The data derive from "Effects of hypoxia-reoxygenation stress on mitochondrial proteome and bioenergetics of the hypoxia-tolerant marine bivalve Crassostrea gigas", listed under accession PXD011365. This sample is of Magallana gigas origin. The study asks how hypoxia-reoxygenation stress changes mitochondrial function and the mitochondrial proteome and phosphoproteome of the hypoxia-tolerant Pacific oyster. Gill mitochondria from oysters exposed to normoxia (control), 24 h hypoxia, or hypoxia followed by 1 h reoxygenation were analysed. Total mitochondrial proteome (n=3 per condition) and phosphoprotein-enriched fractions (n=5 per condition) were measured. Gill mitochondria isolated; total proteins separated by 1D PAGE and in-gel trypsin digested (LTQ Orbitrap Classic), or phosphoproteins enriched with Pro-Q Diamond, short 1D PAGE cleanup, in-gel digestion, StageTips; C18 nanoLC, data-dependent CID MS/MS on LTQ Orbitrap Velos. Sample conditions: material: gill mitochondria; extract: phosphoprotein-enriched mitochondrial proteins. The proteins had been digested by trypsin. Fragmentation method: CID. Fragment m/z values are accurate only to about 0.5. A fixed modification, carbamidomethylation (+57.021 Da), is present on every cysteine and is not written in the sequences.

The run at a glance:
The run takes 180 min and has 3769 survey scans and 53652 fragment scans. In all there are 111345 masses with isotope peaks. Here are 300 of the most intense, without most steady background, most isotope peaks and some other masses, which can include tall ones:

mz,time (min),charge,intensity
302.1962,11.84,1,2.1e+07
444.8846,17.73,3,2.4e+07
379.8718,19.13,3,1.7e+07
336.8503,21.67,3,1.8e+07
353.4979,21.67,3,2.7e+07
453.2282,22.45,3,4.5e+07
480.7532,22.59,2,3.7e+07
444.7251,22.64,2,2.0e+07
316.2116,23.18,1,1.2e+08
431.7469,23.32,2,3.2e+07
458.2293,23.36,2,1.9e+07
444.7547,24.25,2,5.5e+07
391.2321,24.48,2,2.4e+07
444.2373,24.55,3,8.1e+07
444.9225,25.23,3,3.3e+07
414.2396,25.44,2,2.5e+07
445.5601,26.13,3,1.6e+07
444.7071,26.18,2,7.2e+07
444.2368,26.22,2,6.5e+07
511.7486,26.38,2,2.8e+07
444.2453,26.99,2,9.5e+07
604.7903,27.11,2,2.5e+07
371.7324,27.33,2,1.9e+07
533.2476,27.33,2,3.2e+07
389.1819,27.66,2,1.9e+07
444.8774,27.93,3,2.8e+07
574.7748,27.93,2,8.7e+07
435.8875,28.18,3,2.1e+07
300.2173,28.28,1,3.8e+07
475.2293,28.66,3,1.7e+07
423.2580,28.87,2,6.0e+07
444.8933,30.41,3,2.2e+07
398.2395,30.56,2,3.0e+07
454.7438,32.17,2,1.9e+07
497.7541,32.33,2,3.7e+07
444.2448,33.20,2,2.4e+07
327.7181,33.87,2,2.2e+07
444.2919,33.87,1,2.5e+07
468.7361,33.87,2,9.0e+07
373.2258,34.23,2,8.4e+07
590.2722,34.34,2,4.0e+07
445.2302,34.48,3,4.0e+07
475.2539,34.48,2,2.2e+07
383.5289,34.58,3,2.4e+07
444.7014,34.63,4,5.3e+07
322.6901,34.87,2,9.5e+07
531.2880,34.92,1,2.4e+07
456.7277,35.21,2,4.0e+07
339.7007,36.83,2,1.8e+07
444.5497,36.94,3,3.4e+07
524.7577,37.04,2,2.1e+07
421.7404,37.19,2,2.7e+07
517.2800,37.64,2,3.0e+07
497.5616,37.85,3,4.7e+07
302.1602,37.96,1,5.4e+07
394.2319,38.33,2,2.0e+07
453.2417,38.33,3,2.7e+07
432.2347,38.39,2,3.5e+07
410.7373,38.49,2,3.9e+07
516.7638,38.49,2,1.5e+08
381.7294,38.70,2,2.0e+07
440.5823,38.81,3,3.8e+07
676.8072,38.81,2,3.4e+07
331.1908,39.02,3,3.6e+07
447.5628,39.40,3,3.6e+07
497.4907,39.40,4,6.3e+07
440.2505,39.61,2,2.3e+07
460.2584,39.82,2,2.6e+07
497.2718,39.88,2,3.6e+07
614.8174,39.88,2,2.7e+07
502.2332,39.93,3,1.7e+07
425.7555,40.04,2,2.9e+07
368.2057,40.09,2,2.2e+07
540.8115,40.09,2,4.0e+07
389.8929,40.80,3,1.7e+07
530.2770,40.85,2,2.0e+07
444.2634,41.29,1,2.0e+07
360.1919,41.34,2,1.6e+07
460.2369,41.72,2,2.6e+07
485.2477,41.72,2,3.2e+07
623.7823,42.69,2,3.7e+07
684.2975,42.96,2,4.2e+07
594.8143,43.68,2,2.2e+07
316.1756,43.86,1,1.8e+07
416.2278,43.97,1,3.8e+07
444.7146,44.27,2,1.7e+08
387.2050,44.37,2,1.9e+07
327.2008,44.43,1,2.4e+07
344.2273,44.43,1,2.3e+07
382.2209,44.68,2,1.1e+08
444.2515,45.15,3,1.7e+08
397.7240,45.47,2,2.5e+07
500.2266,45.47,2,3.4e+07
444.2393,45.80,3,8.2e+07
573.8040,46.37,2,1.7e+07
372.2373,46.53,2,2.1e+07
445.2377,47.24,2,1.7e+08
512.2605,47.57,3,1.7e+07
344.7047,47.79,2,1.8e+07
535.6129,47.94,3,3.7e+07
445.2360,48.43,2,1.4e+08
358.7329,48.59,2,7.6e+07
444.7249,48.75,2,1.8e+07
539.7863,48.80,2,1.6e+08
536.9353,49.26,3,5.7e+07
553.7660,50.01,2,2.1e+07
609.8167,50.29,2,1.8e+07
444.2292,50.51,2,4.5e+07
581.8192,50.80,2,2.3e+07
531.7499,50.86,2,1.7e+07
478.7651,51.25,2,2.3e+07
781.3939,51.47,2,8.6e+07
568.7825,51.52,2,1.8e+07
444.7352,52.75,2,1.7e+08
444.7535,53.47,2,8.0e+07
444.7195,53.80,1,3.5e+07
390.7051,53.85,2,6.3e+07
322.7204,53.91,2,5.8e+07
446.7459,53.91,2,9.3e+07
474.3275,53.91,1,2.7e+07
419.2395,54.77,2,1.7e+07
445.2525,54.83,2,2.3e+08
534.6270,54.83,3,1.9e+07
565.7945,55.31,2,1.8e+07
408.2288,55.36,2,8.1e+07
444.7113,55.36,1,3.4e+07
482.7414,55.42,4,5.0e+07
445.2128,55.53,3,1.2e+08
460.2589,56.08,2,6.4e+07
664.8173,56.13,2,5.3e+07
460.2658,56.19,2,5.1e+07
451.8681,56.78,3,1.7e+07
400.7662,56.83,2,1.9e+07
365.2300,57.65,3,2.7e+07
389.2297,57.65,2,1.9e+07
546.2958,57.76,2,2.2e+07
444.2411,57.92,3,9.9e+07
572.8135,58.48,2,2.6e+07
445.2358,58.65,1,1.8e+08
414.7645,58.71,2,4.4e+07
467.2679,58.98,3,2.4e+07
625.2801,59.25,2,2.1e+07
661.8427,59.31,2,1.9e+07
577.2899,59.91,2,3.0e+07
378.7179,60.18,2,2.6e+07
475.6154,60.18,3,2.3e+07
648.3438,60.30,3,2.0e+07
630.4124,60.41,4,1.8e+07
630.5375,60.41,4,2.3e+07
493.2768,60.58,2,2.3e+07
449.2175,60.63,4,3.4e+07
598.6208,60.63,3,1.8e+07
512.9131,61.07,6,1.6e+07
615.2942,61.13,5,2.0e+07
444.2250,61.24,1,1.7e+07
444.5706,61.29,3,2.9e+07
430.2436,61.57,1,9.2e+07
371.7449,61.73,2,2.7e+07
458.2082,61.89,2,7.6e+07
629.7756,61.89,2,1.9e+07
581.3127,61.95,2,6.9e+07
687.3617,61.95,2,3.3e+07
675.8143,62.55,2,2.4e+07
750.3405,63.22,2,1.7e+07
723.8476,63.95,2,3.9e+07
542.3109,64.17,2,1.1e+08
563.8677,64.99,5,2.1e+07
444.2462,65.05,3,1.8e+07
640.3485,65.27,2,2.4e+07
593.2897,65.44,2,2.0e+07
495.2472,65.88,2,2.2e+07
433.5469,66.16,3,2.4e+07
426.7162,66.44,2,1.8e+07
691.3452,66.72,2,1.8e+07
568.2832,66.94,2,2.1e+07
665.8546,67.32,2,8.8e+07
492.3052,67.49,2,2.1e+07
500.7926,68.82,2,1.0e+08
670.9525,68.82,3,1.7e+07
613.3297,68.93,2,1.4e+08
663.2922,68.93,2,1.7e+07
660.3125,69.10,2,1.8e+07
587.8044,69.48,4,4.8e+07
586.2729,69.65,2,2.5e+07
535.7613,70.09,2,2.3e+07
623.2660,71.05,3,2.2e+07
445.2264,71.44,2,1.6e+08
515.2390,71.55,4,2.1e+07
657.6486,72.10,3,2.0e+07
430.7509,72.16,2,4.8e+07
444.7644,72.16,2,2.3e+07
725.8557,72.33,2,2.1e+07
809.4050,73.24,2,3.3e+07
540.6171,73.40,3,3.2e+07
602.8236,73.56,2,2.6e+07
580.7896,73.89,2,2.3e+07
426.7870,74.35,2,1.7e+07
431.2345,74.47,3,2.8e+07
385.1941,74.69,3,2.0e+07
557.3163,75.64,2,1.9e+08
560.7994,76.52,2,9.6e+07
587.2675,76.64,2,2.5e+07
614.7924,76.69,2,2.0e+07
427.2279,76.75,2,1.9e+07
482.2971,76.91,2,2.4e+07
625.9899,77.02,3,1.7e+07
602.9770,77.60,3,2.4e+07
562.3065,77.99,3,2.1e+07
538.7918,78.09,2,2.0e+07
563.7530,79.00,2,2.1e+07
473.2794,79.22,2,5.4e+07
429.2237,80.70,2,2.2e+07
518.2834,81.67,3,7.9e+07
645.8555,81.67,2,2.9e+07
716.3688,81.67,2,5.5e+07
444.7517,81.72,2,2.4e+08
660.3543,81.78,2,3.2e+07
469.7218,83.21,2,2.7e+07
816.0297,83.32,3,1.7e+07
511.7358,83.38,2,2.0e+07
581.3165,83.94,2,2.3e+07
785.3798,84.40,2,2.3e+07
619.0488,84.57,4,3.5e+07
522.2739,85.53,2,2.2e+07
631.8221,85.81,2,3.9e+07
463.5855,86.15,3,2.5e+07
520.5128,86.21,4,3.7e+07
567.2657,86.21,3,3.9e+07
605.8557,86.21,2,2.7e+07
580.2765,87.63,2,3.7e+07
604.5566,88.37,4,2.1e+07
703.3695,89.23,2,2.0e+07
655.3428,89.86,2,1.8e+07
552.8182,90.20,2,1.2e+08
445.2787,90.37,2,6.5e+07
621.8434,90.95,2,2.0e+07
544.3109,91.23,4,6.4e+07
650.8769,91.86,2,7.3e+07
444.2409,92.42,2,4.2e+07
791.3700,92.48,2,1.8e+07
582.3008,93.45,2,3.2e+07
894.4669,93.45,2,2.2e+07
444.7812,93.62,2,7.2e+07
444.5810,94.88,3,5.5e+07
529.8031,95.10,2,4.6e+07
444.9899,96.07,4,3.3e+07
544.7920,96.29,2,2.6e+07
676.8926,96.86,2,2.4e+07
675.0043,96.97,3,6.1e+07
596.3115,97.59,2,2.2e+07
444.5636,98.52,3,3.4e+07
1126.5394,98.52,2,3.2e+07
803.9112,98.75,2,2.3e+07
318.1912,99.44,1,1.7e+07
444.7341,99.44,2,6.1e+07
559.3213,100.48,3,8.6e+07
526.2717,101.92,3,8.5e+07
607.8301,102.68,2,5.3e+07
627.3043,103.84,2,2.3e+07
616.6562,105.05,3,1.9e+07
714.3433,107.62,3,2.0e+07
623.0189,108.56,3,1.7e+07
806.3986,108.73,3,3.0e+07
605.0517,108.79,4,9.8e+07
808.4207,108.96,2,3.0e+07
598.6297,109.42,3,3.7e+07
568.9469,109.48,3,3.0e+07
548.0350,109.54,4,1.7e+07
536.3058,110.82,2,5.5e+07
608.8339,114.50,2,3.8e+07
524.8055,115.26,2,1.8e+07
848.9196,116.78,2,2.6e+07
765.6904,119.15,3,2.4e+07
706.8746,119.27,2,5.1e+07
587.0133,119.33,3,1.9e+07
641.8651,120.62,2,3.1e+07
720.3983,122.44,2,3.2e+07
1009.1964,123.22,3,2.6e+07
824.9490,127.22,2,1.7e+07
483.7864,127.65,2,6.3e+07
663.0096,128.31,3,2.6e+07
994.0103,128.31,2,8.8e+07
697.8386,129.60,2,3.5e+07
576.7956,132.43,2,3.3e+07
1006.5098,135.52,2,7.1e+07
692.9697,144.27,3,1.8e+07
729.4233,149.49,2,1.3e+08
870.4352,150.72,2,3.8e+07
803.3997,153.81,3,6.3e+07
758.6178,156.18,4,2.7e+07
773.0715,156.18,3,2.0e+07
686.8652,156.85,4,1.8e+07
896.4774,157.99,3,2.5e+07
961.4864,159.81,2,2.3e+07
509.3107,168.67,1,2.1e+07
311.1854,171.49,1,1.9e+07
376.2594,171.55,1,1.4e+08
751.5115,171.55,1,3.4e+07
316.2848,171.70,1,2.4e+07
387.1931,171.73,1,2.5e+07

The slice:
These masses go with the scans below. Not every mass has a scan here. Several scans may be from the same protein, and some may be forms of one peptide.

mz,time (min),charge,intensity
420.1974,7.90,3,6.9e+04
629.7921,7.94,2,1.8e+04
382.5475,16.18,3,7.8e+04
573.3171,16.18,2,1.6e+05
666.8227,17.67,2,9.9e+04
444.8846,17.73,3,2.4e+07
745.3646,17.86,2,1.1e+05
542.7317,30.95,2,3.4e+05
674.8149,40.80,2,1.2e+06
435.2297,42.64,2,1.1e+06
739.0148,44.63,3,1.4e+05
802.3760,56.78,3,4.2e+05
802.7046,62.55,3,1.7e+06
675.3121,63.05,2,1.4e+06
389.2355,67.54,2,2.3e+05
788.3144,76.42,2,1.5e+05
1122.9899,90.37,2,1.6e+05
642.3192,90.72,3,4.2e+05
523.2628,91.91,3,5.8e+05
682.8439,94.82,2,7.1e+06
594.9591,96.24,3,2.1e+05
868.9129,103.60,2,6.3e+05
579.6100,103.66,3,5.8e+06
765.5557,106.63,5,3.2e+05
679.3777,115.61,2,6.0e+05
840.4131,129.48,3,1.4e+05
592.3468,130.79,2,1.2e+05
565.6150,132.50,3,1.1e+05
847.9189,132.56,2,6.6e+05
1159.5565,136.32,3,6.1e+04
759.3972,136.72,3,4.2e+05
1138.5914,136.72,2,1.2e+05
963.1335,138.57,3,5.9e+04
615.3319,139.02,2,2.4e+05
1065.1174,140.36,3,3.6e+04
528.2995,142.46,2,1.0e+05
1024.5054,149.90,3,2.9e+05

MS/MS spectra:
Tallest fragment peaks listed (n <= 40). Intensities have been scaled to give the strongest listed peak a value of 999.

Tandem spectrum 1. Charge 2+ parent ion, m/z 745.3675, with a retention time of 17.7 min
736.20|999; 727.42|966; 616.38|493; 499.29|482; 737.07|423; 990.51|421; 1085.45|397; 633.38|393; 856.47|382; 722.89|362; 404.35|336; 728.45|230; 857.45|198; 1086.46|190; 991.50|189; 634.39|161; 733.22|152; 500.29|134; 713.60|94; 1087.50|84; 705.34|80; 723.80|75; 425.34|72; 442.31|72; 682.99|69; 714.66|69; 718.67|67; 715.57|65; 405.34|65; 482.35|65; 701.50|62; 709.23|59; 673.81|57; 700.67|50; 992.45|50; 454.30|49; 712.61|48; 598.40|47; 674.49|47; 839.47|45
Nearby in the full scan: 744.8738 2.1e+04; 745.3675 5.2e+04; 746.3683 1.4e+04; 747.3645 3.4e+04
Peak labels: nothing assigned
Interpretation: no peptide assigned

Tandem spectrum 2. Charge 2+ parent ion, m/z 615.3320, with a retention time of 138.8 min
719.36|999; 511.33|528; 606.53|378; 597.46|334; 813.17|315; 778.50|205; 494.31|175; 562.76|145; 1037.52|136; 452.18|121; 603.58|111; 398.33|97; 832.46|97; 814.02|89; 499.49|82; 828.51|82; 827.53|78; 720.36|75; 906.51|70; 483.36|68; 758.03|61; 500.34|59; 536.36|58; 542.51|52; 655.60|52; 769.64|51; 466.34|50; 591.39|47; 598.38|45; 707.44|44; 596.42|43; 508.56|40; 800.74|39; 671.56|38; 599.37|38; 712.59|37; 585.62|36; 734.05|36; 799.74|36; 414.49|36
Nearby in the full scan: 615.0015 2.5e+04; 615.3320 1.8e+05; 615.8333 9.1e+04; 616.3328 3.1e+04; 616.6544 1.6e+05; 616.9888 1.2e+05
Peak labels:
  398.33 b_4
  452.18 y_5
  483.36 a_5
  494.31 b_5-17
  511.33 b_5
  591.39 b_6-17
  606.53 parent-18(2+)
  719.36 y_8
  720.36 y_8+i
  778.50 b_8
  832.46 y_9
  906.51 b_10
  1037.52 b_11
Interpretation: LGINLPGLGAMSS (0.90)

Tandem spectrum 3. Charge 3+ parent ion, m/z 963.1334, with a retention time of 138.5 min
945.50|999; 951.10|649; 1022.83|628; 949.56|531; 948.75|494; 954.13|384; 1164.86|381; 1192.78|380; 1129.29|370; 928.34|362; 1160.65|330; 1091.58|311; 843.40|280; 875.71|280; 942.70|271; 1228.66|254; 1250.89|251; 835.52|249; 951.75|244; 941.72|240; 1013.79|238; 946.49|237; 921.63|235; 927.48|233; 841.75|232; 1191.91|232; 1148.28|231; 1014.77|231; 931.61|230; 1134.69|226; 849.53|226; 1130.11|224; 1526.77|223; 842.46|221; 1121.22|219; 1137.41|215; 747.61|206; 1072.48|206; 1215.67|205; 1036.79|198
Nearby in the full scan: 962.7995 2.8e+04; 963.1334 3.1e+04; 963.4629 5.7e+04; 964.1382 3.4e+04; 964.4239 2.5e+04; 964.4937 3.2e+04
Peak labels:
  841.75 y_15(2+)
  843.40 b_8
  949.56 y_17(2+)
  1022.83 y_18(2+)
  1072.48 y_19(2+)
  1091.58 b_10
  1164.86 y_21(2+)
  1215.67 y_22(2+)
Interpretation: VDDQTGQVFTN[Deamidated]GPSLFSDQGTIYQLR (0.25); else VDDQTGQVFTNGPSLFSDQ[Deamidated]GTIYQLR (0.05); else VDDQTGQVFTNGPSLFSDQGTIYQLR at M+1 (0.05); else other (0.65)

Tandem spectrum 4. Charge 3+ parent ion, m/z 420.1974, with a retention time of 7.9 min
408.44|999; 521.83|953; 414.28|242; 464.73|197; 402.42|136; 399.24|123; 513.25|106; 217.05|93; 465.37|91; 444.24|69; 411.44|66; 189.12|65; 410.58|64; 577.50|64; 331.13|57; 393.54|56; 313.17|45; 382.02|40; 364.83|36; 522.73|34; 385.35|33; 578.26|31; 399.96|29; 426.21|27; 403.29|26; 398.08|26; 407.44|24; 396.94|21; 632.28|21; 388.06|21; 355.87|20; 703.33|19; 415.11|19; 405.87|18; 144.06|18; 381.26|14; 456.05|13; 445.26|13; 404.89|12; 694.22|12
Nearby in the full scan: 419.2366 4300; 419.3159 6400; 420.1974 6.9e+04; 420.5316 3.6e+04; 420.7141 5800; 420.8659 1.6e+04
Peak labels:
  189.12 a_2
  217.05 b_2
  313.17 b_3-18
  364.83 y_6(2+)
  399.24 y_7-18(2+)
  408.44 y_7(2+)
  414.28 parent-18(3+)
  426.21 b_4-18
  444.24 b_4
  445.26 b_4+i
  464.73 y_8(2+)
  521.83 y_9(2+)
Interpretation: DTNLSQNHSSR (0.98)

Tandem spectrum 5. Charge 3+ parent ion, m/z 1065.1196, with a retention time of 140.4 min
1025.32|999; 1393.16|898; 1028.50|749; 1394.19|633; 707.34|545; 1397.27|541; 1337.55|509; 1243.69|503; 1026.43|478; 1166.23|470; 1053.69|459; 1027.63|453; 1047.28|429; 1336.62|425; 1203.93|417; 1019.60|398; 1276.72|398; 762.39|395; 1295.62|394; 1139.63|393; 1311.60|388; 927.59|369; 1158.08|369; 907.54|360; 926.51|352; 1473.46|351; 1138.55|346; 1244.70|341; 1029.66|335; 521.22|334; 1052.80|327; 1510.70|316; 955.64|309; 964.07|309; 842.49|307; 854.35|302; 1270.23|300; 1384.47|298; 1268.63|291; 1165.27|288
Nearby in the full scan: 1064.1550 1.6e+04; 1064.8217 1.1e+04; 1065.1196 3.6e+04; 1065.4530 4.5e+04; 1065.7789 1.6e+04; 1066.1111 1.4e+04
Peak labels: nothing assigned
Interpretation: unassigned

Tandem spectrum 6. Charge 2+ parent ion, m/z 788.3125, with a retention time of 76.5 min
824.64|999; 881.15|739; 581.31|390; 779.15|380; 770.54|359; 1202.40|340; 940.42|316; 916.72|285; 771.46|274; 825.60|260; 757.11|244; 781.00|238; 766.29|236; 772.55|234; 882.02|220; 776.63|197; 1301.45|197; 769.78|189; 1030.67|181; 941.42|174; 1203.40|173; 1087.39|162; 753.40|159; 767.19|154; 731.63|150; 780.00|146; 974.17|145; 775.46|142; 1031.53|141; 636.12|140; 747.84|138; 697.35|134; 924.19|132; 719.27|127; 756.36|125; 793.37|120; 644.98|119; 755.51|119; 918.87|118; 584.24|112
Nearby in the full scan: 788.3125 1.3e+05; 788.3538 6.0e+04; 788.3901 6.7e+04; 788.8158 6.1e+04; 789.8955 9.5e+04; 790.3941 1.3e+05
Peak labels:
  581.31 y_5
  636.12 b_5
  766.29 b_6-17
  779.15 parent-18(2+)
  793.37 y_7
  940.42 y_8
  941.42 y_8+i
  1087.39 y_9
  1202.40 y_10
  1203.40 y_10+i
  1301.45 y_11
Interpretation: NCVDM[Oxidation]FPDYGDAR (0.99)

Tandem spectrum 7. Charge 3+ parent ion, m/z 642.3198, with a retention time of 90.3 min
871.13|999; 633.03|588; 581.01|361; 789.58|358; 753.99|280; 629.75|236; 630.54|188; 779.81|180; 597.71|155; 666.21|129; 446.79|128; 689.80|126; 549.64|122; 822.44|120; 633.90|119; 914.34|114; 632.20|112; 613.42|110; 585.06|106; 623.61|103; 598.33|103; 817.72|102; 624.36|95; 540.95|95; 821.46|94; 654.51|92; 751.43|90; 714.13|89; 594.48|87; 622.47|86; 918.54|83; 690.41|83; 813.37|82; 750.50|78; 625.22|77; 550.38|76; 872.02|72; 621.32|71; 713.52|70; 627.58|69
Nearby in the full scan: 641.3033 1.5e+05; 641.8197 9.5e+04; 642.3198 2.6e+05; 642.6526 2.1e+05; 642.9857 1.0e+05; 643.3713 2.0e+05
Peak labels:
  597.71 y_11(2+)
  654.51 y_12(2+)
  689.80 y_13(2+)
  713.52 b_7-18
  753.99 y_14(2+)
  789.58 y_15(2+)
  871.13 y_16(2+)
Interpretation: ALYAQALGDAGKFEEADR (0.90)

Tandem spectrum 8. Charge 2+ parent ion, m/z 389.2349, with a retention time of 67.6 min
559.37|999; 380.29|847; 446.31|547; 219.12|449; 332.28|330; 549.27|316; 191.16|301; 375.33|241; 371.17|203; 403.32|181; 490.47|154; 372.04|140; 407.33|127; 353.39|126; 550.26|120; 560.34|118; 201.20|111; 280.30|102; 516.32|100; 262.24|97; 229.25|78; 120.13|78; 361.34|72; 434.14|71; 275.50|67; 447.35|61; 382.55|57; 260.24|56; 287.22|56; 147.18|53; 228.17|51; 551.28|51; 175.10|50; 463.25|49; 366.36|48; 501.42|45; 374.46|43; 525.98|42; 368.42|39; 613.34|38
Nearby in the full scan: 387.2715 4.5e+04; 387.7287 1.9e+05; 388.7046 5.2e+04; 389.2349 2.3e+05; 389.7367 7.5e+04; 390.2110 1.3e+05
Peak labels:
  120.13 Imm-F
  175.10 y_1
  191.16 a_2
  201.20 b_2-18
  219.12 b_2
  262.24 y_2
  280.30 y_5(2+)
  332.28 b_3
  375.33 y_3
  380.29 parent-18(2+)
  403.32 b_4
  446.31 y_4
  447.35 y_4+i
  516.32 b_5
  559.37 y_5
  560.34 y_5+i
Interpretation: AFLALSR (0.99)

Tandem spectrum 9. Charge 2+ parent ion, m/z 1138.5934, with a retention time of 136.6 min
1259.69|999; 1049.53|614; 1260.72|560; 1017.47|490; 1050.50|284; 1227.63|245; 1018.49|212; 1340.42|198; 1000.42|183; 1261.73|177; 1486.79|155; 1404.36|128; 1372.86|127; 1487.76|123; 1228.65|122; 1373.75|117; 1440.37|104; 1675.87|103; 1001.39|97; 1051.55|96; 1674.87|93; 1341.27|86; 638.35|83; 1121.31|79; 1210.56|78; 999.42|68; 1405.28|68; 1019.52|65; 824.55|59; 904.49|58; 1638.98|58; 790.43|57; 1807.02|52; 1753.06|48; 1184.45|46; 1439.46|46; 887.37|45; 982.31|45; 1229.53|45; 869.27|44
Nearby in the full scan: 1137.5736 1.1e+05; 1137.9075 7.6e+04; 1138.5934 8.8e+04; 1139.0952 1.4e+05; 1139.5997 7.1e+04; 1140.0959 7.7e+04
Peak labels:
  638.35 y_5
  790.43 b_8
  824.55 y_7
  887.37 b_9-17
  904.49 b_9
  999.42 b_10-18
  1000.42 b_10-17
  1001.39 b_10-17+i
  1017.47 b_10
  1018.49 b_10+i
  1049.53 y_9
  1050.50 y_9+i
  1210.56 b_12-17
  1227.63 b_12
  1228.65 b_12+i
  1259.69 y_11
  1260.72 y_11+i
  1372.86 y_12
  1373.75 y_12+i
  1486.79 y_13
  1487.76 y_13+i
  1638.98 b_16
  1674.87 y_15
  1675.87 y_15+i
Interpretation: AASQLMGMNLPLPQSVLQSYK (0.90)

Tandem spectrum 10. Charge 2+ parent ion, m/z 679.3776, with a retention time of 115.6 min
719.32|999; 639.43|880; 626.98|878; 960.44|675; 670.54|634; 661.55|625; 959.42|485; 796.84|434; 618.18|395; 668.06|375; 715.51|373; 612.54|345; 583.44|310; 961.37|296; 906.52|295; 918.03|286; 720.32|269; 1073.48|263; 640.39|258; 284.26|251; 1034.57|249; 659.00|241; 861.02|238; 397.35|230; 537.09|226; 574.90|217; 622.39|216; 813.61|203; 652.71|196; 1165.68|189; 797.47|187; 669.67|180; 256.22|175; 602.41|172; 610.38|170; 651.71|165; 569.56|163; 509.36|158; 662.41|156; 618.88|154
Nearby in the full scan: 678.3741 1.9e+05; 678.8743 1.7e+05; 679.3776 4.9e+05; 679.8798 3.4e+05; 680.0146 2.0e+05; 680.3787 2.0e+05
Relative to scan 2, the neutral mass is about 128.09 Da heavier. Shared peaks include scan 2's y_8. Shifted by that mass: that scan's b_5 to 639.43 (b_6 here), b_8 to 906.52 (b_9 here), b_10 to 1034.57 (b_11 here), b_11 to 1165.68 (b_12 here).
Peak labels:
  397.35 b_8(2+)
  509.36 b_5-17
  583.44 b_12(2+)
  622.39 b_6-17 or y_7
  626.98 b_13(2+)
  639.43 b_6
  640.39 b_6+i
  670.54 parent-18(2+)
  719.32 y_8
  720.32 y_8+i
  906.52 b_9
  1034.57 b_11
  1165.68 b_12
Interpretation: KLGINLPGLGAMSS (0.99)

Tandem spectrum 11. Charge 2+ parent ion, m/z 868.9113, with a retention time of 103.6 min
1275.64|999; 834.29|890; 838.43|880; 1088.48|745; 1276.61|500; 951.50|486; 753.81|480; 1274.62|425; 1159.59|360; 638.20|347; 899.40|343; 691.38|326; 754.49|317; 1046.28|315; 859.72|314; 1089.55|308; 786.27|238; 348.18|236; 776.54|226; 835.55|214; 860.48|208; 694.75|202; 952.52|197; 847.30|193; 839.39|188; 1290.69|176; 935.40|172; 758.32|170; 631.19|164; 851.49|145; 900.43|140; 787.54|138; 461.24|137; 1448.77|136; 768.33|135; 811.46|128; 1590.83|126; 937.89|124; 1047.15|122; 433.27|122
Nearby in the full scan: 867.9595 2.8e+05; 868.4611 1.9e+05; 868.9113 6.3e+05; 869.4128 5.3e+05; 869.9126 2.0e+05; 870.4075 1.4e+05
Peak labels:
  631.19 b_6-18
  691.38 y_7
  753.81 y_14(2+)
  758.32 a_7
  768.33 b_7-18
  786.27 b_7
  838.43 y_8
  839.39 y_8+i
  859.72 parent-18(2+)
  899.40 b_8
  900.43 b_8+i
  951.50 y_9
  952.52 y_9+i
  1088.48 y_10
  1089.55 y_10+i
  1159.59 y_11
  1290.69 y_12
  1448.77 b_13
  1590.83 b_15
Interpretation: TESEMAHLFSLSDAAK (0.99)

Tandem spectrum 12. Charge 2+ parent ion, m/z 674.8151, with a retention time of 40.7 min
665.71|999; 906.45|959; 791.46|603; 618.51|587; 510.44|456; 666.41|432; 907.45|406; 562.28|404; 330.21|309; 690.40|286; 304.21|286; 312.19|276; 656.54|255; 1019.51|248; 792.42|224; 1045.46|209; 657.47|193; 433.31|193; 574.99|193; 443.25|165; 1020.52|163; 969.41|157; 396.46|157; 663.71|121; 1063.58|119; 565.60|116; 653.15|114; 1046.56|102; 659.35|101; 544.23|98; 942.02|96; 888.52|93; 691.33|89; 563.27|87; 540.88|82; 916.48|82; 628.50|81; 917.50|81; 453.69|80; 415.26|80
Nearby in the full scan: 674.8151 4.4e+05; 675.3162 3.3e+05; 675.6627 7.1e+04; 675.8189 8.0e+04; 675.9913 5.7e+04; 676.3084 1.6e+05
Peak labels:
  304.21 y_2
  312.19 b_3-18
  330.21 b_3
  396.46 y_6(2+)
  433.31 y_3
  443.25 b_4
  453.69 y_7(2+)
  510.44 y_8(2+)
  544.23 y_4-18
  562.28 y_4
  563.27 y_4+i
  574.99 y_9(2+)
  618.51 y_10(2+)
  659.35 b_6
  665.71 parent-18(2+)
  690.40 y_5
  691.33 y_5+i
  791.46 y_6
  792.42 y_6+i
  888.52 a_8 or y_7-18
  906.45 y_7
  907.45 y_7+i
  916.48 b_8
  1019.51 y_8
  1020.52 y_8+i
  1045.46 b_9
  1046.56 b_9+i
Interpretation: [Acetyl]-ASEIDTKEEER (0.99)

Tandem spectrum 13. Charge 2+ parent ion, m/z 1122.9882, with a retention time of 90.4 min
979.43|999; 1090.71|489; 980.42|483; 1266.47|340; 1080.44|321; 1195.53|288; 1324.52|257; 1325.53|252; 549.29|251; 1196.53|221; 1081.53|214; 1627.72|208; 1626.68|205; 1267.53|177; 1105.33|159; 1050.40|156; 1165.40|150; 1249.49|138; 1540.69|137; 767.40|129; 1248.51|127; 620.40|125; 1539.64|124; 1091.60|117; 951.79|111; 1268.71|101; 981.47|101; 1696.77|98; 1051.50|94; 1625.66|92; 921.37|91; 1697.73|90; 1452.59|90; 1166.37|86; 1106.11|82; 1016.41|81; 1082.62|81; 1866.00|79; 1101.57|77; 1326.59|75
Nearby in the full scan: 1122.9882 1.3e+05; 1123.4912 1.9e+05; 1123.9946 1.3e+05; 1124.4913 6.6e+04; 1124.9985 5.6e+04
Peak labels:
  549.29 y_5
  620.40 y_6
  767.40 y_7
  921.37 b_8
  951.79 y_17(2+)
  979.43 y_9
  980.42 y_9+i
  1016.41 y_18(2+)
  1050.40 b_9
  1051.50 b_9+i
  1080.44 y_10
  1081.53 y_10+i
  1165.40 b_10
  1166.37 b_10+i
  1195.53 y_11
  1196.53 y_11+i
  1248.51 b_11-18
  1249.49 b_11-17
  1266.47 b_11
  1267.53 b_11+i
  1324.52 y_12
  1325.53 y_12+i
  1452.59 y_13
  1539.64 y_14
  1540.69 y_14+i
  1625.66 b_14
  1626.68 y_15
  1627.72 y_15+i
  1696.77 b_15
  1697.73 b_15+i
Interpretation: VNEFESSQEDTPDFASVESK (0.99)

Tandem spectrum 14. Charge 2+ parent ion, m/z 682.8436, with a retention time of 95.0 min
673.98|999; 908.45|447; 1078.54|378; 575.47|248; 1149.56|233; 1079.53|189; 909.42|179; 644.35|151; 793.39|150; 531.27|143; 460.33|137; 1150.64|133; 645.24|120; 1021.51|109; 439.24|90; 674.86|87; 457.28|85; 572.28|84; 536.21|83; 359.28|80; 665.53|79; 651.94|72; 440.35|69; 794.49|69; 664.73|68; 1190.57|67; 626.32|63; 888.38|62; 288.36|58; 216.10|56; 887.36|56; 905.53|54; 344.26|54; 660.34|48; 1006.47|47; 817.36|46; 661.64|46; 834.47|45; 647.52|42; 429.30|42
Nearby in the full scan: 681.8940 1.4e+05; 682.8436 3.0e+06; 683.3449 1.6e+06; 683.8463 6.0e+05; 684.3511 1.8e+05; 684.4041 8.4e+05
Peak labels:
  216.10 b_2
  288.36 y_2
  344.26 b_4
  359.28 y_3
  429.30 a_5
  439.24 b_5-18
  457.28 b_5
  460.33 y_4
  531.27 y_5
  572.28 b_6
  575.47 y_11(2+)
  660.34 y_6-18
  673.98 parent-18(2+)
  793.39 y_7
  794.49 y_7+i
  817.36 b_8-17
  834.47 b_8
  887.36 b_9-18
  888.38 b_9-17
  905.53 b_9
  908.45 y_8
  909.42 y_8+i
  1006.47 b_10
  1021.51 y_9
  1078.54 y_10
  1079.53 y_10+i
  1149.56 y_11
  1150.64 y_11+i
  1190.57 b_12
Interpretation: NTAGLDDFATAIR (0.99)

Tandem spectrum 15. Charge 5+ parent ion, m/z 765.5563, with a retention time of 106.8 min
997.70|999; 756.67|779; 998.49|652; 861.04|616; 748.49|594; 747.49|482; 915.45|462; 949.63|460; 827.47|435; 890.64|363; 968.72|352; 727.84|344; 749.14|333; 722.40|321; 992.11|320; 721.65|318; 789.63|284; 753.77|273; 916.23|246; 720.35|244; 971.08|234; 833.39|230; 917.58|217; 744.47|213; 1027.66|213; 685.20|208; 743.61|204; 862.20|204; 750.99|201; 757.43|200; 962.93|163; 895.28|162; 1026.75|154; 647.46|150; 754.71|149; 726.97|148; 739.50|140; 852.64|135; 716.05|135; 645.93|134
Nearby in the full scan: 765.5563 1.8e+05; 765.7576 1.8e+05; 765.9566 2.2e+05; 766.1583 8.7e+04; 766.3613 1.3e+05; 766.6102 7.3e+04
Peak labels:
  685.20 y_17(3+)
  720.35 b_7
  727.84 y_18(3+)
  833.39 b_8
  861.04 y_22(3+)
  915.45 y_23(3+)
  968.72 y_24(3+)
  997.70 y_25(3+)
Interpretation: GGKYDQAISCYTNAIQICPEGDKESLSTFYHNR at M+1 (0.70); else GGKYDQAISCYTNAIQICPEGDKESLSTFYHN[Deamidated]R (0.05); else other (0.25)

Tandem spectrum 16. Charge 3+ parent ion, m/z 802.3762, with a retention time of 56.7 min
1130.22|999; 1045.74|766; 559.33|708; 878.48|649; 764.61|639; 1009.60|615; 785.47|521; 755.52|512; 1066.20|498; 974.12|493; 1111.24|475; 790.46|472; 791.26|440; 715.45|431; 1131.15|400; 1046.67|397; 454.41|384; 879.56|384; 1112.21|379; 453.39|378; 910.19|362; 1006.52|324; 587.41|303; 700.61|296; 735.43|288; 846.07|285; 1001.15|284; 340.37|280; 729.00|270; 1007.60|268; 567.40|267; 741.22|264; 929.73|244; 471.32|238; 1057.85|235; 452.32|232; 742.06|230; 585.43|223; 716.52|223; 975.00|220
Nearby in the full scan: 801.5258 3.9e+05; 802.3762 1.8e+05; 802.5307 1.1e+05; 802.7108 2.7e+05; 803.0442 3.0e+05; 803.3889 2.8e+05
Peak labels:
  585.43 b_11(2+)
  587.41 y_5
  700.61 b_13(2+)
  715.45 y_6
  716.52 y_6+i
  729.00 b_14(2+)
  741.22 y_20(3+)
  764.61 b_15(2+)
  846.07 b_16(2+)
  878.48 y_7
  879.56 y_7+i
  910.19 b_17(2+)
  974.12 b_18(2+)
  1006.52 y_9
  1009.60 b_19(2+)
  1045.74 y_19(2+)
  1066.20 b_20(2+)
  1111.24 y_20(2+)
  1130.22 b_21(2+)
Interpretation: ALMSQQNGHSDETGAYQQALQK (0.99)

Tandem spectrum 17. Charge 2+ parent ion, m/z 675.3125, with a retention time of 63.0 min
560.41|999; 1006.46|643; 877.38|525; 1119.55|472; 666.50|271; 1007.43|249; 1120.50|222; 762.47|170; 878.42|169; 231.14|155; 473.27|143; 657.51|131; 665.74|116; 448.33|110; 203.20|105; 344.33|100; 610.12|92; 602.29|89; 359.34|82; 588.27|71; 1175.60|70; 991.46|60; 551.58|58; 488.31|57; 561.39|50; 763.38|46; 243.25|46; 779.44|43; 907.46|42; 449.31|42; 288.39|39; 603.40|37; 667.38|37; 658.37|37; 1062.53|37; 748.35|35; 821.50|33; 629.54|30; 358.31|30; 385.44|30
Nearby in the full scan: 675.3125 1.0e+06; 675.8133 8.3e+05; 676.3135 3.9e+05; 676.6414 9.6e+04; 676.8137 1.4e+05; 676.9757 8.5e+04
Peak labels:
  203.20 a_2
  231.14 b_2
  288.39 y_2
  344.33 b_3
  359.34 y_3
  473.27 b_4
  488.31 y_4
  560.41 y_9(2+)
  588.27 b_5
  602.29 y_5
  603.40 y_5+i
  610.12 y_10(2+)
  666.50 parent-18(2+)
  748.35 b_6
  762.47 y_6
  763.38 y_6+i
  877.38 y_7
  878.42 y_7+i
  991.46 b_8
  1006.46 y_8
  1007.43 y_8+i
  1062.53 b_9
  1119.55 y_9
  1120.50 y_9+i
  1175.60 b_10
Interpretation: MVIEDCNEALR (0.99)

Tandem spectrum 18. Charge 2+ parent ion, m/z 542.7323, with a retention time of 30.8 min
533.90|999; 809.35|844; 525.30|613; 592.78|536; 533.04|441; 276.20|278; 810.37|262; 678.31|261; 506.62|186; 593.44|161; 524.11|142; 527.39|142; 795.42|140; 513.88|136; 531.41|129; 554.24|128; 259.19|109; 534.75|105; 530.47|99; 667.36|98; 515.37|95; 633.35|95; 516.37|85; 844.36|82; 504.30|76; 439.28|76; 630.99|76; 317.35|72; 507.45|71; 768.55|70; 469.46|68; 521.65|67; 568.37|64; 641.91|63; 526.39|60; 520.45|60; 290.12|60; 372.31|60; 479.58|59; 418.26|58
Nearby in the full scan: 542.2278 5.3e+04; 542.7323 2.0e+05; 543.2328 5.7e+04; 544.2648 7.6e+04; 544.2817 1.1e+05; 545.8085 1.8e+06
Peak labels:
  259.19 y_2-17
  276.20 y_2
  290.12 b_2
  418.26 b_3
  439.28 y_3
  533.90 parent-18(2+)
  554.24 y_4
  667.36 y_5
  795.42 y_6
  809.35 b_6
  810.37 b_6+i
Interpretation: CEQIDYEK (0.95)

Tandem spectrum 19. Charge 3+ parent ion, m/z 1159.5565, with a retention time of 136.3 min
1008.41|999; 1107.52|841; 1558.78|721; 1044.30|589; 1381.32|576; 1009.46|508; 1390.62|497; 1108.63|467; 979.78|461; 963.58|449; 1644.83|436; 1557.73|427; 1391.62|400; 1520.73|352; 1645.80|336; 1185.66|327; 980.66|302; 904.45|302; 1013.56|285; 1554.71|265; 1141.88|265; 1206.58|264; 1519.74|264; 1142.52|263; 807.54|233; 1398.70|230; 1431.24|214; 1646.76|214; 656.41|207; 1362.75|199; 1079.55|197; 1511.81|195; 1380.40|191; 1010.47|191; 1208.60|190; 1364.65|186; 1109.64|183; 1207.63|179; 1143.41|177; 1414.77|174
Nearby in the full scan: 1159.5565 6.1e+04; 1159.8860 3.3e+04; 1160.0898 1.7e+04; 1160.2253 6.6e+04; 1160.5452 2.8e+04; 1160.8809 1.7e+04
Peak labels: nothing assigned
Interpretation: unassigned

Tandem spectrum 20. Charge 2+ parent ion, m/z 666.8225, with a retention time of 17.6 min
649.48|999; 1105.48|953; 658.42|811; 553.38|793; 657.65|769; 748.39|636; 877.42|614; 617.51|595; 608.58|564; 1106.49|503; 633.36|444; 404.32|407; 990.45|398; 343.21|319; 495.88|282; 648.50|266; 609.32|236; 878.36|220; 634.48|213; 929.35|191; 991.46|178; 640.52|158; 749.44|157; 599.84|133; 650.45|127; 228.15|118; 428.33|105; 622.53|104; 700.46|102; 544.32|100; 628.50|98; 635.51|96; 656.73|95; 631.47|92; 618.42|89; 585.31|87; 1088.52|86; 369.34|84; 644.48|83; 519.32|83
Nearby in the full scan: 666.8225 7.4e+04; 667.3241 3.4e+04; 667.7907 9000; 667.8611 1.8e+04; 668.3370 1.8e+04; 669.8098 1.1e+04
Peak labels:
  228.15 b_2
  343.21 b_3
  404.32 y_3
  428.33 a_4
  495.88 y_8(2+)
  519.32 y_4
  544.32 y_9-18(2+)
  553.38 y_9(2+)
  585.31 b_5
  617.51 y_10(2+)
  633.36 y_5
  634.48 y_5+i
  657.65 parent-18(2+)
  700.46 b_6
  748.39 y_6
  749.44 y_6+i
  877.42 y_7
  878.36 y_7+i
  929.35 b_8
  990.45 y_8
  991.46 y_8+i
  1088.52 y_9-17
  1105.48 y_9
  1106.49 y_9+i
Interpretation: VQDLEDNDKTR (0.99)

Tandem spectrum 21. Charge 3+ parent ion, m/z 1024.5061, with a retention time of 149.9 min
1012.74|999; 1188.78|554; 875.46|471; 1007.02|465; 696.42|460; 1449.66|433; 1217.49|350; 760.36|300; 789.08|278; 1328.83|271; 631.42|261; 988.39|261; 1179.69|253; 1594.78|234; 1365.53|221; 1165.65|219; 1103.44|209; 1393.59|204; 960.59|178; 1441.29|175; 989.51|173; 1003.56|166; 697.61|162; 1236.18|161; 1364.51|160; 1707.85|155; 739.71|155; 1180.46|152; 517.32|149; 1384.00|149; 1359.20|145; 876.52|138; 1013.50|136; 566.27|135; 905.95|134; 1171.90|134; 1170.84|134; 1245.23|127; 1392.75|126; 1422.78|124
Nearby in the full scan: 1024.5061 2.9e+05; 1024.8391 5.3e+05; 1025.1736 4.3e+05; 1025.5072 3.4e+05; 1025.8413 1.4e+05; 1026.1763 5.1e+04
Peak labels:
  517.32 y_4
  566.27 b_5-17
  631.42 y_5
  696.42 b_6
  697.61 b_6+i
  760.36 y_6
  789.08 b_15-18(2+)
  875.46 y_7
  876.52 y_7+i
  988.39 y_8
  989.51 y_8+i
  1103.44 y_9
  1165.65 b_11
  1179.69 y_21-18(2+)
  1188.78 y_21(2+)
  1217.49 y_10
  1236.18 y_22-18(2+)
  1245.23 y_22(2+)
  1328.83 b_24(2+)
  1364.51 y_11
  1392.75 b_25(2+)
  1449.66 b_26(2+)
  1594.78 b_15
  1707.85 b_16
Interpretation: QPIPFLPGDSINDSLLM[Oxidation]NDLDENTQLR (0.90)

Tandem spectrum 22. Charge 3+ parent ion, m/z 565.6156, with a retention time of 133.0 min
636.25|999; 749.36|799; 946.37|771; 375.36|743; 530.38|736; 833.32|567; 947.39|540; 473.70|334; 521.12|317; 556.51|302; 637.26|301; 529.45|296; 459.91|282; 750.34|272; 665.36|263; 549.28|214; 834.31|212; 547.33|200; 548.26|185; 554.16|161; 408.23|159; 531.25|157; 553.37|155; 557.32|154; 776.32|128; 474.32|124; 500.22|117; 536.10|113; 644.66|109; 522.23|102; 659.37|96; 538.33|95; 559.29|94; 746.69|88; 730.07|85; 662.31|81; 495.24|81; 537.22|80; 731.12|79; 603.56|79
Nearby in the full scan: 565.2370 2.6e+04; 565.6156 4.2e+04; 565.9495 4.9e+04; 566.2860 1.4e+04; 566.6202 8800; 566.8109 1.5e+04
Peak labels:
  375.36 y_6(2+)
  408.23 y_3
  473.70 b_9(2+)
  500.22 b_5
  521.12 y_4
  522.23 y_4+i
  530.38 b_10(2+)
  636.25 y_5
  637.26 y_5+i
  749.36 y_6
  750.34 y_6+i
  776.32 b_7
  833.32 b_8
  834.31 b_8+i
  946.37 b_9
  947.39 b_9+i
Interpretation: LGAEEFEGIIDLCTK (0.99)

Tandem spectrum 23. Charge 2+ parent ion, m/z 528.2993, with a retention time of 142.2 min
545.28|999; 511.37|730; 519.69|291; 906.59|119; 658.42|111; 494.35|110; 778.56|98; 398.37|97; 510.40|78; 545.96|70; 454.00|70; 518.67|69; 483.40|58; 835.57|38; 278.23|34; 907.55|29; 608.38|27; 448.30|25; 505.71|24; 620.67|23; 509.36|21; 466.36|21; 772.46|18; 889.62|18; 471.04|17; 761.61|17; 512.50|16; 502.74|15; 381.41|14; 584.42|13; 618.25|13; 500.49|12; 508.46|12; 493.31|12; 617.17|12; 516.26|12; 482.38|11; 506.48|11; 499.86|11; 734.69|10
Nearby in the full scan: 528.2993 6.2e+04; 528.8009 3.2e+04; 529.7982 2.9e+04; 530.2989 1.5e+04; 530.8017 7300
Against scan 2, this peptide measures about 174.07 Da lighter. The peaks in common include scan 2's b_4, b_5, b_8 and b_10. Shifted by that mass: scan 2's y_5 to 278.23 (y_3 here), y_8 to 545.28 (y_6 here), y_9 to 658.42 (y_7 here).
Peak labels:
  278.23 y_3
  398.37 b_4
  448.30 y_5
  483.40 a_5
  494.35 b_5-17
  511.37 b_5
  512.50 b_5+i
  519.69 parent-18(2+)
  545.28 y_6
  608.38 b_6
  658.42 y_7
  778.56 b_8
  835.57 b_9
  906.59 b_10
  907.55 b_10+i
Interpretation: LGINLPGLGAM (0.99)

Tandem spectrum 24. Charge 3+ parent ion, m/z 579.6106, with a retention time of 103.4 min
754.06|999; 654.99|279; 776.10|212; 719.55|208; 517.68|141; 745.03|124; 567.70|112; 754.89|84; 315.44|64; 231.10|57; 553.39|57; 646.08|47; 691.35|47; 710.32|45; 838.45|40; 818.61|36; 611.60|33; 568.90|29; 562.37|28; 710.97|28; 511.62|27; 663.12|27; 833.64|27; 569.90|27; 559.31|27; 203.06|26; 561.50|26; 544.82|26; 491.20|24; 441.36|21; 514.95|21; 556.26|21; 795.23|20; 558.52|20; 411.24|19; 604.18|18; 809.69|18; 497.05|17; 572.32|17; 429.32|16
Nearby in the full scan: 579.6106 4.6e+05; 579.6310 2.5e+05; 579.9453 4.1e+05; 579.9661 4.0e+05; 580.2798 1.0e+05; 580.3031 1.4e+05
The same neutral mass as scan 11, at another charge and at about the same time. Shared peaks include that scan's y_7, y_8 and y_14(2+).
Peak labels:
  231.10 b_2
  491.20 y_5
  544.82 y_10(2+)
  567.70 b_10(2+)
  646.08 y_12(2+)
  691.35 y_7
  710.32 y_13(2+)
  745.03 y_14-18(2+)
  754.06 y_14(2+)
  818.61 y_15(2+)
  838.45 y_8
Interpretation: TESEMAHLFSLSDAAK (0.99)

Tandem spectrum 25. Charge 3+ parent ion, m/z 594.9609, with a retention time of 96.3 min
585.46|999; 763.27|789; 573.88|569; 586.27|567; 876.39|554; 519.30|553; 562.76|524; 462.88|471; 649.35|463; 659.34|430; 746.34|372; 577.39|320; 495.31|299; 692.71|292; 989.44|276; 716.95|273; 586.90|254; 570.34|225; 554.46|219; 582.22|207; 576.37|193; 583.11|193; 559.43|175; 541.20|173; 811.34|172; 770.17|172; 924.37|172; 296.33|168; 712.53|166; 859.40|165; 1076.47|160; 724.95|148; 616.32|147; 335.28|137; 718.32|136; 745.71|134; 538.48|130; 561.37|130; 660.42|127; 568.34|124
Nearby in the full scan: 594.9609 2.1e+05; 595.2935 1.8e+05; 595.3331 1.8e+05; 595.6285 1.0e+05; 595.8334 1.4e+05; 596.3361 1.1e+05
Peak labels:
  462.88 b_8(2+)
  519.30 b_9(2+)
  562.76 b_10(2+)
  659.34 y_6
  660.42 y_6+i
  746.34 y_7
  770.17 b_14(2+)
  811.34 b_7
  859.40 y_8
  924.37 b_8
Interpretation: HNSDPFLLISGQDDPK (0.90)

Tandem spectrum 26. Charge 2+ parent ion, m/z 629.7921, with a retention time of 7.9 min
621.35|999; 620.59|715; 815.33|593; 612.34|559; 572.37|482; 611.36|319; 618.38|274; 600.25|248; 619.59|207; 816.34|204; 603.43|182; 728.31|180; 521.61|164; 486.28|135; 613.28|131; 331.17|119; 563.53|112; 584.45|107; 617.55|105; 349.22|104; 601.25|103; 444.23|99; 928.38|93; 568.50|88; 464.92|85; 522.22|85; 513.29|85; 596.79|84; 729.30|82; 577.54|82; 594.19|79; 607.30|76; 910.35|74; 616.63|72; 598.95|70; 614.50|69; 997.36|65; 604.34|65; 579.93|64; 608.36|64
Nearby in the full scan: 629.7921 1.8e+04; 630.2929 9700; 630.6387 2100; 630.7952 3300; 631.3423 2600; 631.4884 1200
Same neutral mass as scan 4, in a different charge state and at about the same time. Shared peaks include scan 4's b_4, y_8(2+) and y_9(2+).
Peak labels:
  331.17 b_3 or y_3-18
  349.22 y_3
  444.23 b_4
  464.92 y_8(2+)
  486.28 y_4
  522.22 y_9(2+)
  572.37 y_10(2+)
  600.25 y_5
  601.25 y_5+i
  620.59 parent-18(2+)
  728.31 y_6
  729.30 y_6+i
  815.33 y_7
  816.34 y_7+i
  910.35 b_8
  928.38 y_8
  997.36 b_9
Interpretation: DTNLSQNHSSR (0.99)

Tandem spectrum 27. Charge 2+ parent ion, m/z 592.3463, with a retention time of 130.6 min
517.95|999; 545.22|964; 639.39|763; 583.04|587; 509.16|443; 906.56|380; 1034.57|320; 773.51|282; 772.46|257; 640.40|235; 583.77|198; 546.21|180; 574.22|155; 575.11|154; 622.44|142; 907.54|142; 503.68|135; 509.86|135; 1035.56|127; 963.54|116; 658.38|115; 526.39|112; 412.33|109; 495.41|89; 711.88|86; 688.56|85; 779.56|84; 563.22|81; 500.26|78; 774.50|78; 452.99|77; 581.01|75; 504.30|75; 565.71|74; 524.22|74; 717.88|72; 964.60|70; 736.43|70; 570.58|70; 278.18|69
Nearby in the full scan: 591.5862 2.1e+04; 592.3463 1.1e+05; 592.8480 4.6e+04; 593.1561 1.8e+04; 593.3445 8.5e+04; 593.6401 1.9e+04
Compared with scan 23, this peptide measures about 128.09 Da heavier. The peaks in common include that scan's y_3, y_6 and y_7. Shifted by that mass: that scan's b_4 to 526.39 (b_5 here), b_5 to 639.39 (b_6 here), b_6 to 736.43 (b_7 here), b_8 to 906.56 (b_9 here), b_9 to 963.54 (b_10 here).
Peak labels:
  278.18 y_3
  412.33 b_4
  517.95 b_11(2+)
  526.39 b_5
  545.22 y_6
  546.21 y_6+i
  583.04 parent-18(2+)
  622.44 b_6-17
  639.39 b_6
  640.40 b_6+i
  658.38 y_7
  736.43 b_7
  772.46 y_8
  906.56 b_9
  907.54 b_9+i
  963.54 b_10
  964.60 b_10+i
  1034.57 b_11
  1035.56 b_11+i
Interpretation: KLGINLPGLGAM (0.99)

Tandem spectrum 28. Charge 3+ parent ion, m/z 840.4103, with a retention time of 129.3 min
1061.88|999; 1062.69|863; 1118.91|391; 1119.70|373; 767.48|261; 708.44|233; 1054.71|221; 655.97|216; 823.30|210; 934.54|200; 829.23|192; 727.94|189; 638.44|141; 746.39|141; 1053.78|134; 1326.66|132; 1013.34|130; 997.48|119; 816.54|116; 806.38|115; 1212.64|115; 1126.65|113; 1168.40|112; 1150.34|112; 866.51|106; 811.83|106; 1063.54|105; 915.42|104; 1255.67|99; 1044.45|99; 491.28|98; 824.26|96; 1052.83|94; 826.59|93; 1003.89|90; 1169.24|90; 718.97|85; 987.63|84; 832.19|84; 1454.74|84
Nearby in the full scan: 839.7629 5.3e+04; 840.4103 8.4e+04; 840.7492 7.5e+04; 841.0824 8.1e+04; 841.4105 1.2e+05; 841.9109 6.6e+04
Peak labels:
  746.39 y_19(3+)
  826.59 y_13(2+)
  1013.34 y_17(2+)
  1061.88 y_18(2+)
  1118.91 y_19(2+)
  1168.40 y_20(2+)
  1255.67 y_10-18
Interpretation: SPVNPSASQTYNWSDFTHLVIR (0.60); else other (0.40)

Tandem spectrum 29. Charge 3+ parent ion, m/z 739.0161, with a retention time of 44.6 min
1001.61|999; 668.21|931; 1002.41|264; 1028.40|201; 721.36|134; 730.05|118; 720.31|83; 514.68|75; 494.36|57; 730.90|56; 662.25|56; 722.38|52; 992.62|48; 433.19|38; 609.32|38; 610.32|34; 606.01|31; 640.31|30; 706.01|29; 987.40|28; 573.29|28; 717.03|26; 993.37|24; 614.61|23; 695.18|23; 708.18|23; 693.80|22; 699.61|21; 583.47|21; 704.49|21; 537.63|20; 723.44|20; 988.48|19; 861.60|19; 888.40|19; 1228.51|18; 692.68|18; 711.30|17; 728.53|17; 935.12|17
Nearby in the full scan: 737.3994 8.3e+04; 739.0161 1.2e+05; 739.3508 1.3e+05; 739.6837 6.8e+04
Peak labels:
  494.36 y_9(2+)
  514.68 b_9(2+)
  668.21 y_18(3+)
  987.40 y_9
  988.48 y_9+i
  992.62 y_18-18(2+)
  1001.61 y_18(2+)
  1028.40 b_9
  1228.51 b_11
Interpretation: NVPEN[Deamidated]SEKELSPSEQAQAEK (0.70); else other (0.30)

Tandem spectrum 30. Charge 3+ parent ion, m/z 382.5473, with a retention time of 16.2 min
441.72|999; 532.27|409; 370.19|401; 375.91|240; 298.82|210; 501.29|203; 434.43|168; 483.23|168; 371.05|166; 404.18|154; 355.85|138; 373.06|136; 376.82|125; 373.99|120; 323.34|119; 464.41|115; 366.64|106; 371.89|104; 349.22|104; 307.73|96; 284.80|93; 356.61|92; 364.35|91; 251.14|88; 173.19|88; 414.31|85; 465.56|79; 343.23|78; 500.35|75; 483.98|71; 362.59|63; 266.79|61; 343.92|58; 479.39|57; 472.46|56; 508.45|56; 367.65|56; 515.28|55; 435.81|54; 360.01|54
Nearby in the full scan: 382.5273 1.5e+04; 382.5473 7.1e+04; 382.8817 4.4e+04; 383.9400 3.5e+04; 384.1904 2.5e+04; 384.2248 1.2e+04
Peak labels:
  251.14 b_5(2+)
  266.79 y_4(2+)
  307.73 b_6(2+)
  323.34 y_5(2+)
  366.64 y_6(2+)
  404.18 y_3
  414.31 b_4
  435.81 b_8(2+)
  500.35 b_9(2+)
  501.29 b_5
  515.28 y_4-17
  532.27 y_4
Interpretation: RGSLSIQQEK (0.99)

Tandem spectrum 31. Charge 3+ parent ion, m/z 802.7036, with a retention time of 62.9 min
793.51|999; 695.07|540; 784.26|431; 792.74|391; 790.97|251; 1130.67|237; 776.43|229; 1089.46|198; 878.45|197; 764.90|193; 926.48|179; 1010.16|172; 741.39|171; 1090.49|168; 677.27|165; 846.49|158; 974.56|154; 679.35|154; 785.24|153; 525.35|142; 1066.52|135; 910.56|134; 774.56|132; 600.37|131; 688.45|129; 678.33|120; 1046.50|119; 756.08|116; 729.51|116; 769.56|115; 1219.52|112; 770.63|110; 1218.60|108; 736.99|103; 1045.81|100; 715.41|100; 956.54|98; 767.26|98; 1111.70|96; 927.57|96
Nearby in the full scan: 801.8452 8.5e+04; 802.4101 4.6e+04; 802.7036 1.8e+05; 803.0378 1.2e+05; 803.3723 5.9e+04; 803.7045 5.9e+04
Compared with scan 16, this peptide measures about 0.98 Da heavier. Recurring here: that scan's b_16(2+), b_17(2+), b_18(2+), b_20(2+), b_21(2+), y_6, y_7 and y_20(2+).
Peak labels:
  715.41 y_6
  729.51 b_14(2+)
  764.90 b_15(2+)
  846.49 b_16(2+)
  878.45 y_7
  910.56 b_17(2+)
  974.56 b_18(2+)
  1010.16 b_19(2+)
  1066.52 b_20(2+)
  1111.70 y_20(2+)
  1130.67 b_21(2+)
Interpretation: ALMSQQN[Deamidated]GHSDETGAYQQALQK (0.80); else ALMSQ[Deamidated]QNGHSDETGAYQQALQK (0.05); else ALMSQQ[Deamidated]NGHSDETGAYQQALQK (0.05)

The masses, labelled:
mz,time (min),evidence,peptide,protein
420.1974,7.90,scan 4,DTNLSQNHSSR,Mitochondrial fission factor (A0A8W8NQF9)
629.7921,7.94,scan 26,DTNLSQNHSSR,Mitochondrial fission factor (A0A8W8NQF9)
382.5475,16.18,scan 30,RGSLSIQQEK,Mitochondrial import receptor subunit TOM70 (A0A8W8KPE4)
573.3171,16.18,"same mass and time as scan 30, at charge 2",RGSLSIQQEK,Mitochondrial import receptor subunit TOM70 (A0A8W8KPE4)
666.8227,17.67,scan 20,VQDLEDNDKTR,Mitochondrial fission factor (A0A8W8NQF9)
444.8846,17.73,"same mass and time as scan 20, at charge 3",VQDLEDNDKTR,Mitochondrial fission factor (A0A8W8NQF9)
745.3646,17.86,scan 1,not assigned,-
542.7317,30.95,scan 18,CEQIDYEK,Uncharacterized protein (K1QCZ0)
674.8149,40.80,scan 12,[Acetyl]-ASEIDTKEEER,Eukaryotic translation initiation factor 4E (A0A8W8KY06)
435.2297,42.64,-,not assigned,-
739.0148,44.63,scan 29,NVPEN[Deamidated]SEKELSPSEQAQAEK (uncertain),"Mitochondrial import receptor subunit TOM70 (A0A8W8KPE4), if the peptide is right"
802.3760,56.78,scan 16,ALMSQQNGHSDETGAYQQALQK,a variant or close relative of Mitochondrial import receptor subunit TOM70 (A0A8W8KPE4)
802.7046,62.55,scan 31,ALMSQQN[Deamidated]GHSDETGAYQQALQK (site uncertain),a variant or close relative of Mitochondrial import receptor subunit TOM70 (A0A8W8KPE4)
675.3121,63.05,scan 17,MVIEDCNEALR,Mitochondrial import receptor subunit TOM70 (A0A8W8KPE4)
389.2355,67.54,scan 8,AFLALSR,NADH:ubiquinone oxidoreductase intermediate-associated protein 30 domain-containing protein (A0A8W8ID49)
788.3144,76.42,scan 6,NCVDM[Oxidation]FPDYGDAR,Mitochondrial import receptor subunit TOM70 (A0A8W8KPE4)
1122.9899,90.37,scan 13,VNEFESSQEDTPDFASVESK,Mitochondrial assembly of ribosomal large subunit protein 1 (A0A8W8KZU0)
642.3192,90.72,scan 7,ALYAQALGDAGKFEEADR,Mitochondrial import receptor subunit TOM70 (A0A8W8KPE4)
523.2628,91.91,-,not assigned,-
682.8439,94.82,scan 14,NTAGLDDFATAIR,Mitochondrial import receptor subunit TOM70 (A0A8W8KPE4)
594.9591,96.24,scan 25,HNSDPFLLISGQDDPK,Mitochondrial assembly of ribosomal large subunit protein 1 (A0A8W8KZU0)
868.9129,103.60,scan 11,TESEMAHLFSLSDAAK,Mitochondrial import receptor subunit TOM70 (A0A8W8KPE4)
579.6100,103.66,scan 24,TESEMAHLFSLSDAAK,Mitochondrial import receptor subunit TOM70 (A0A8W8KPE4)
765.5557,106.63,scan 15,GGKYDQAISCYTNAIQICPEGDKESLSTFYHNR at M+1 (uncertain),"Mitochondrial import receptor subunit TOM70 (A0A8W8KPE4), if the peptide is right"
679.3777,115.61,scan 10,KLGINLPGLGAMSS,Mitochondrial import receptor subunit TOM70 (A0A8W8KPE4)
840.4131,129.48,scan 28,SPVNPSASQTYNWSDFTHLVIR (uncertain),"NADH:ubiquinone oxidoreductase intermediate-associated protein 30 domain-containing protein (A0A8W8ID49), if the peptide is right"
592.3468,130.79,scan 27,KLGINLPGLGAM,Mitochondrial import receptor subunit TOM70 (A0A8W8KPE4)
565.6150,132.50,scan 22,LGAEEFEGIIDLCTK,Mitochondrial import receptor subunit TOM70 (A0A8W8KPE4)
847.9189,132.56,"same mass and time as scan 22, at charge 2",LGAEEFEGIIDLCTK,Mitochondrial import receptor subunit TOM70 (A0A8W8KPE4)
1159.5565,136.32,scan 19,not assigned,-
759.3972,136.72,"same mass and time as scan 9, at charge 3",AASQLMGMNLPLPQSVLQSYK,Mitochondrial import receptor subunit TOM70 (A0A8W8KPE4)
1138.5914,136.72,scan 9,AASQLMGMNLPLPQSVLQSYK,Mitochondrial import receptor subunit TOM70 (A0A8W8KPE4)
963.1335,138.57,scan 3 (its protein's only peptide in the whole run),VDDQTGQVFTN[Deamidated]GPSLFSDQGTIYQLR (only a guess),"Cadherin domain-containing protein (A0A8W8I371), if the peptide is right (rests on one peptide)"
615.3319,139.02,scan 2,LGINLPGLGAMSS,Mitochondrial import receptor subunit TOM70 (A0A8W8KPE4)
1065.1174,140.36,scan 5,not assigned,-
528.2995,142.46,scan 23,LGINLPGLGAM,Mitochondrial import receptor subunit TOM70 (A0A8W8KPE4)
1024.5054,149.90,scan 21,QPIPFLPGDSINDSLLM[Oxidation]NDLDENTQLR,Mitochondrial fission factor (A0A8W8NQF9)

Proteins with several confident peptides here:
- Scans 2, 6, 7, 9, 10, 11, 14, 16, 17, 22, 23, 24, 27, 30 and 31: 13 peptides of Mitochondrial import receptor subunit TOM70 (A0A8W8KPE4, Magallana gigas) or of its close relatives. Scans 15 and 29 may belong here too.
- Scans 4, 20, 21 and 26: 3 peptides of Mitochondrial fission factor (A0A8W8NQF9, Magallana gigas). These scans cover residues 157-167, 179-205 and 215-225 of its 249 residues.
- Scans 13 and 25: 2 peptides of Mitochondrial assembly of ribosomal large subunit protein 1 (A0A8W8KZU0, Magallana gigas). These scans cover residues 92-111 and 210-225 of its 319 residues.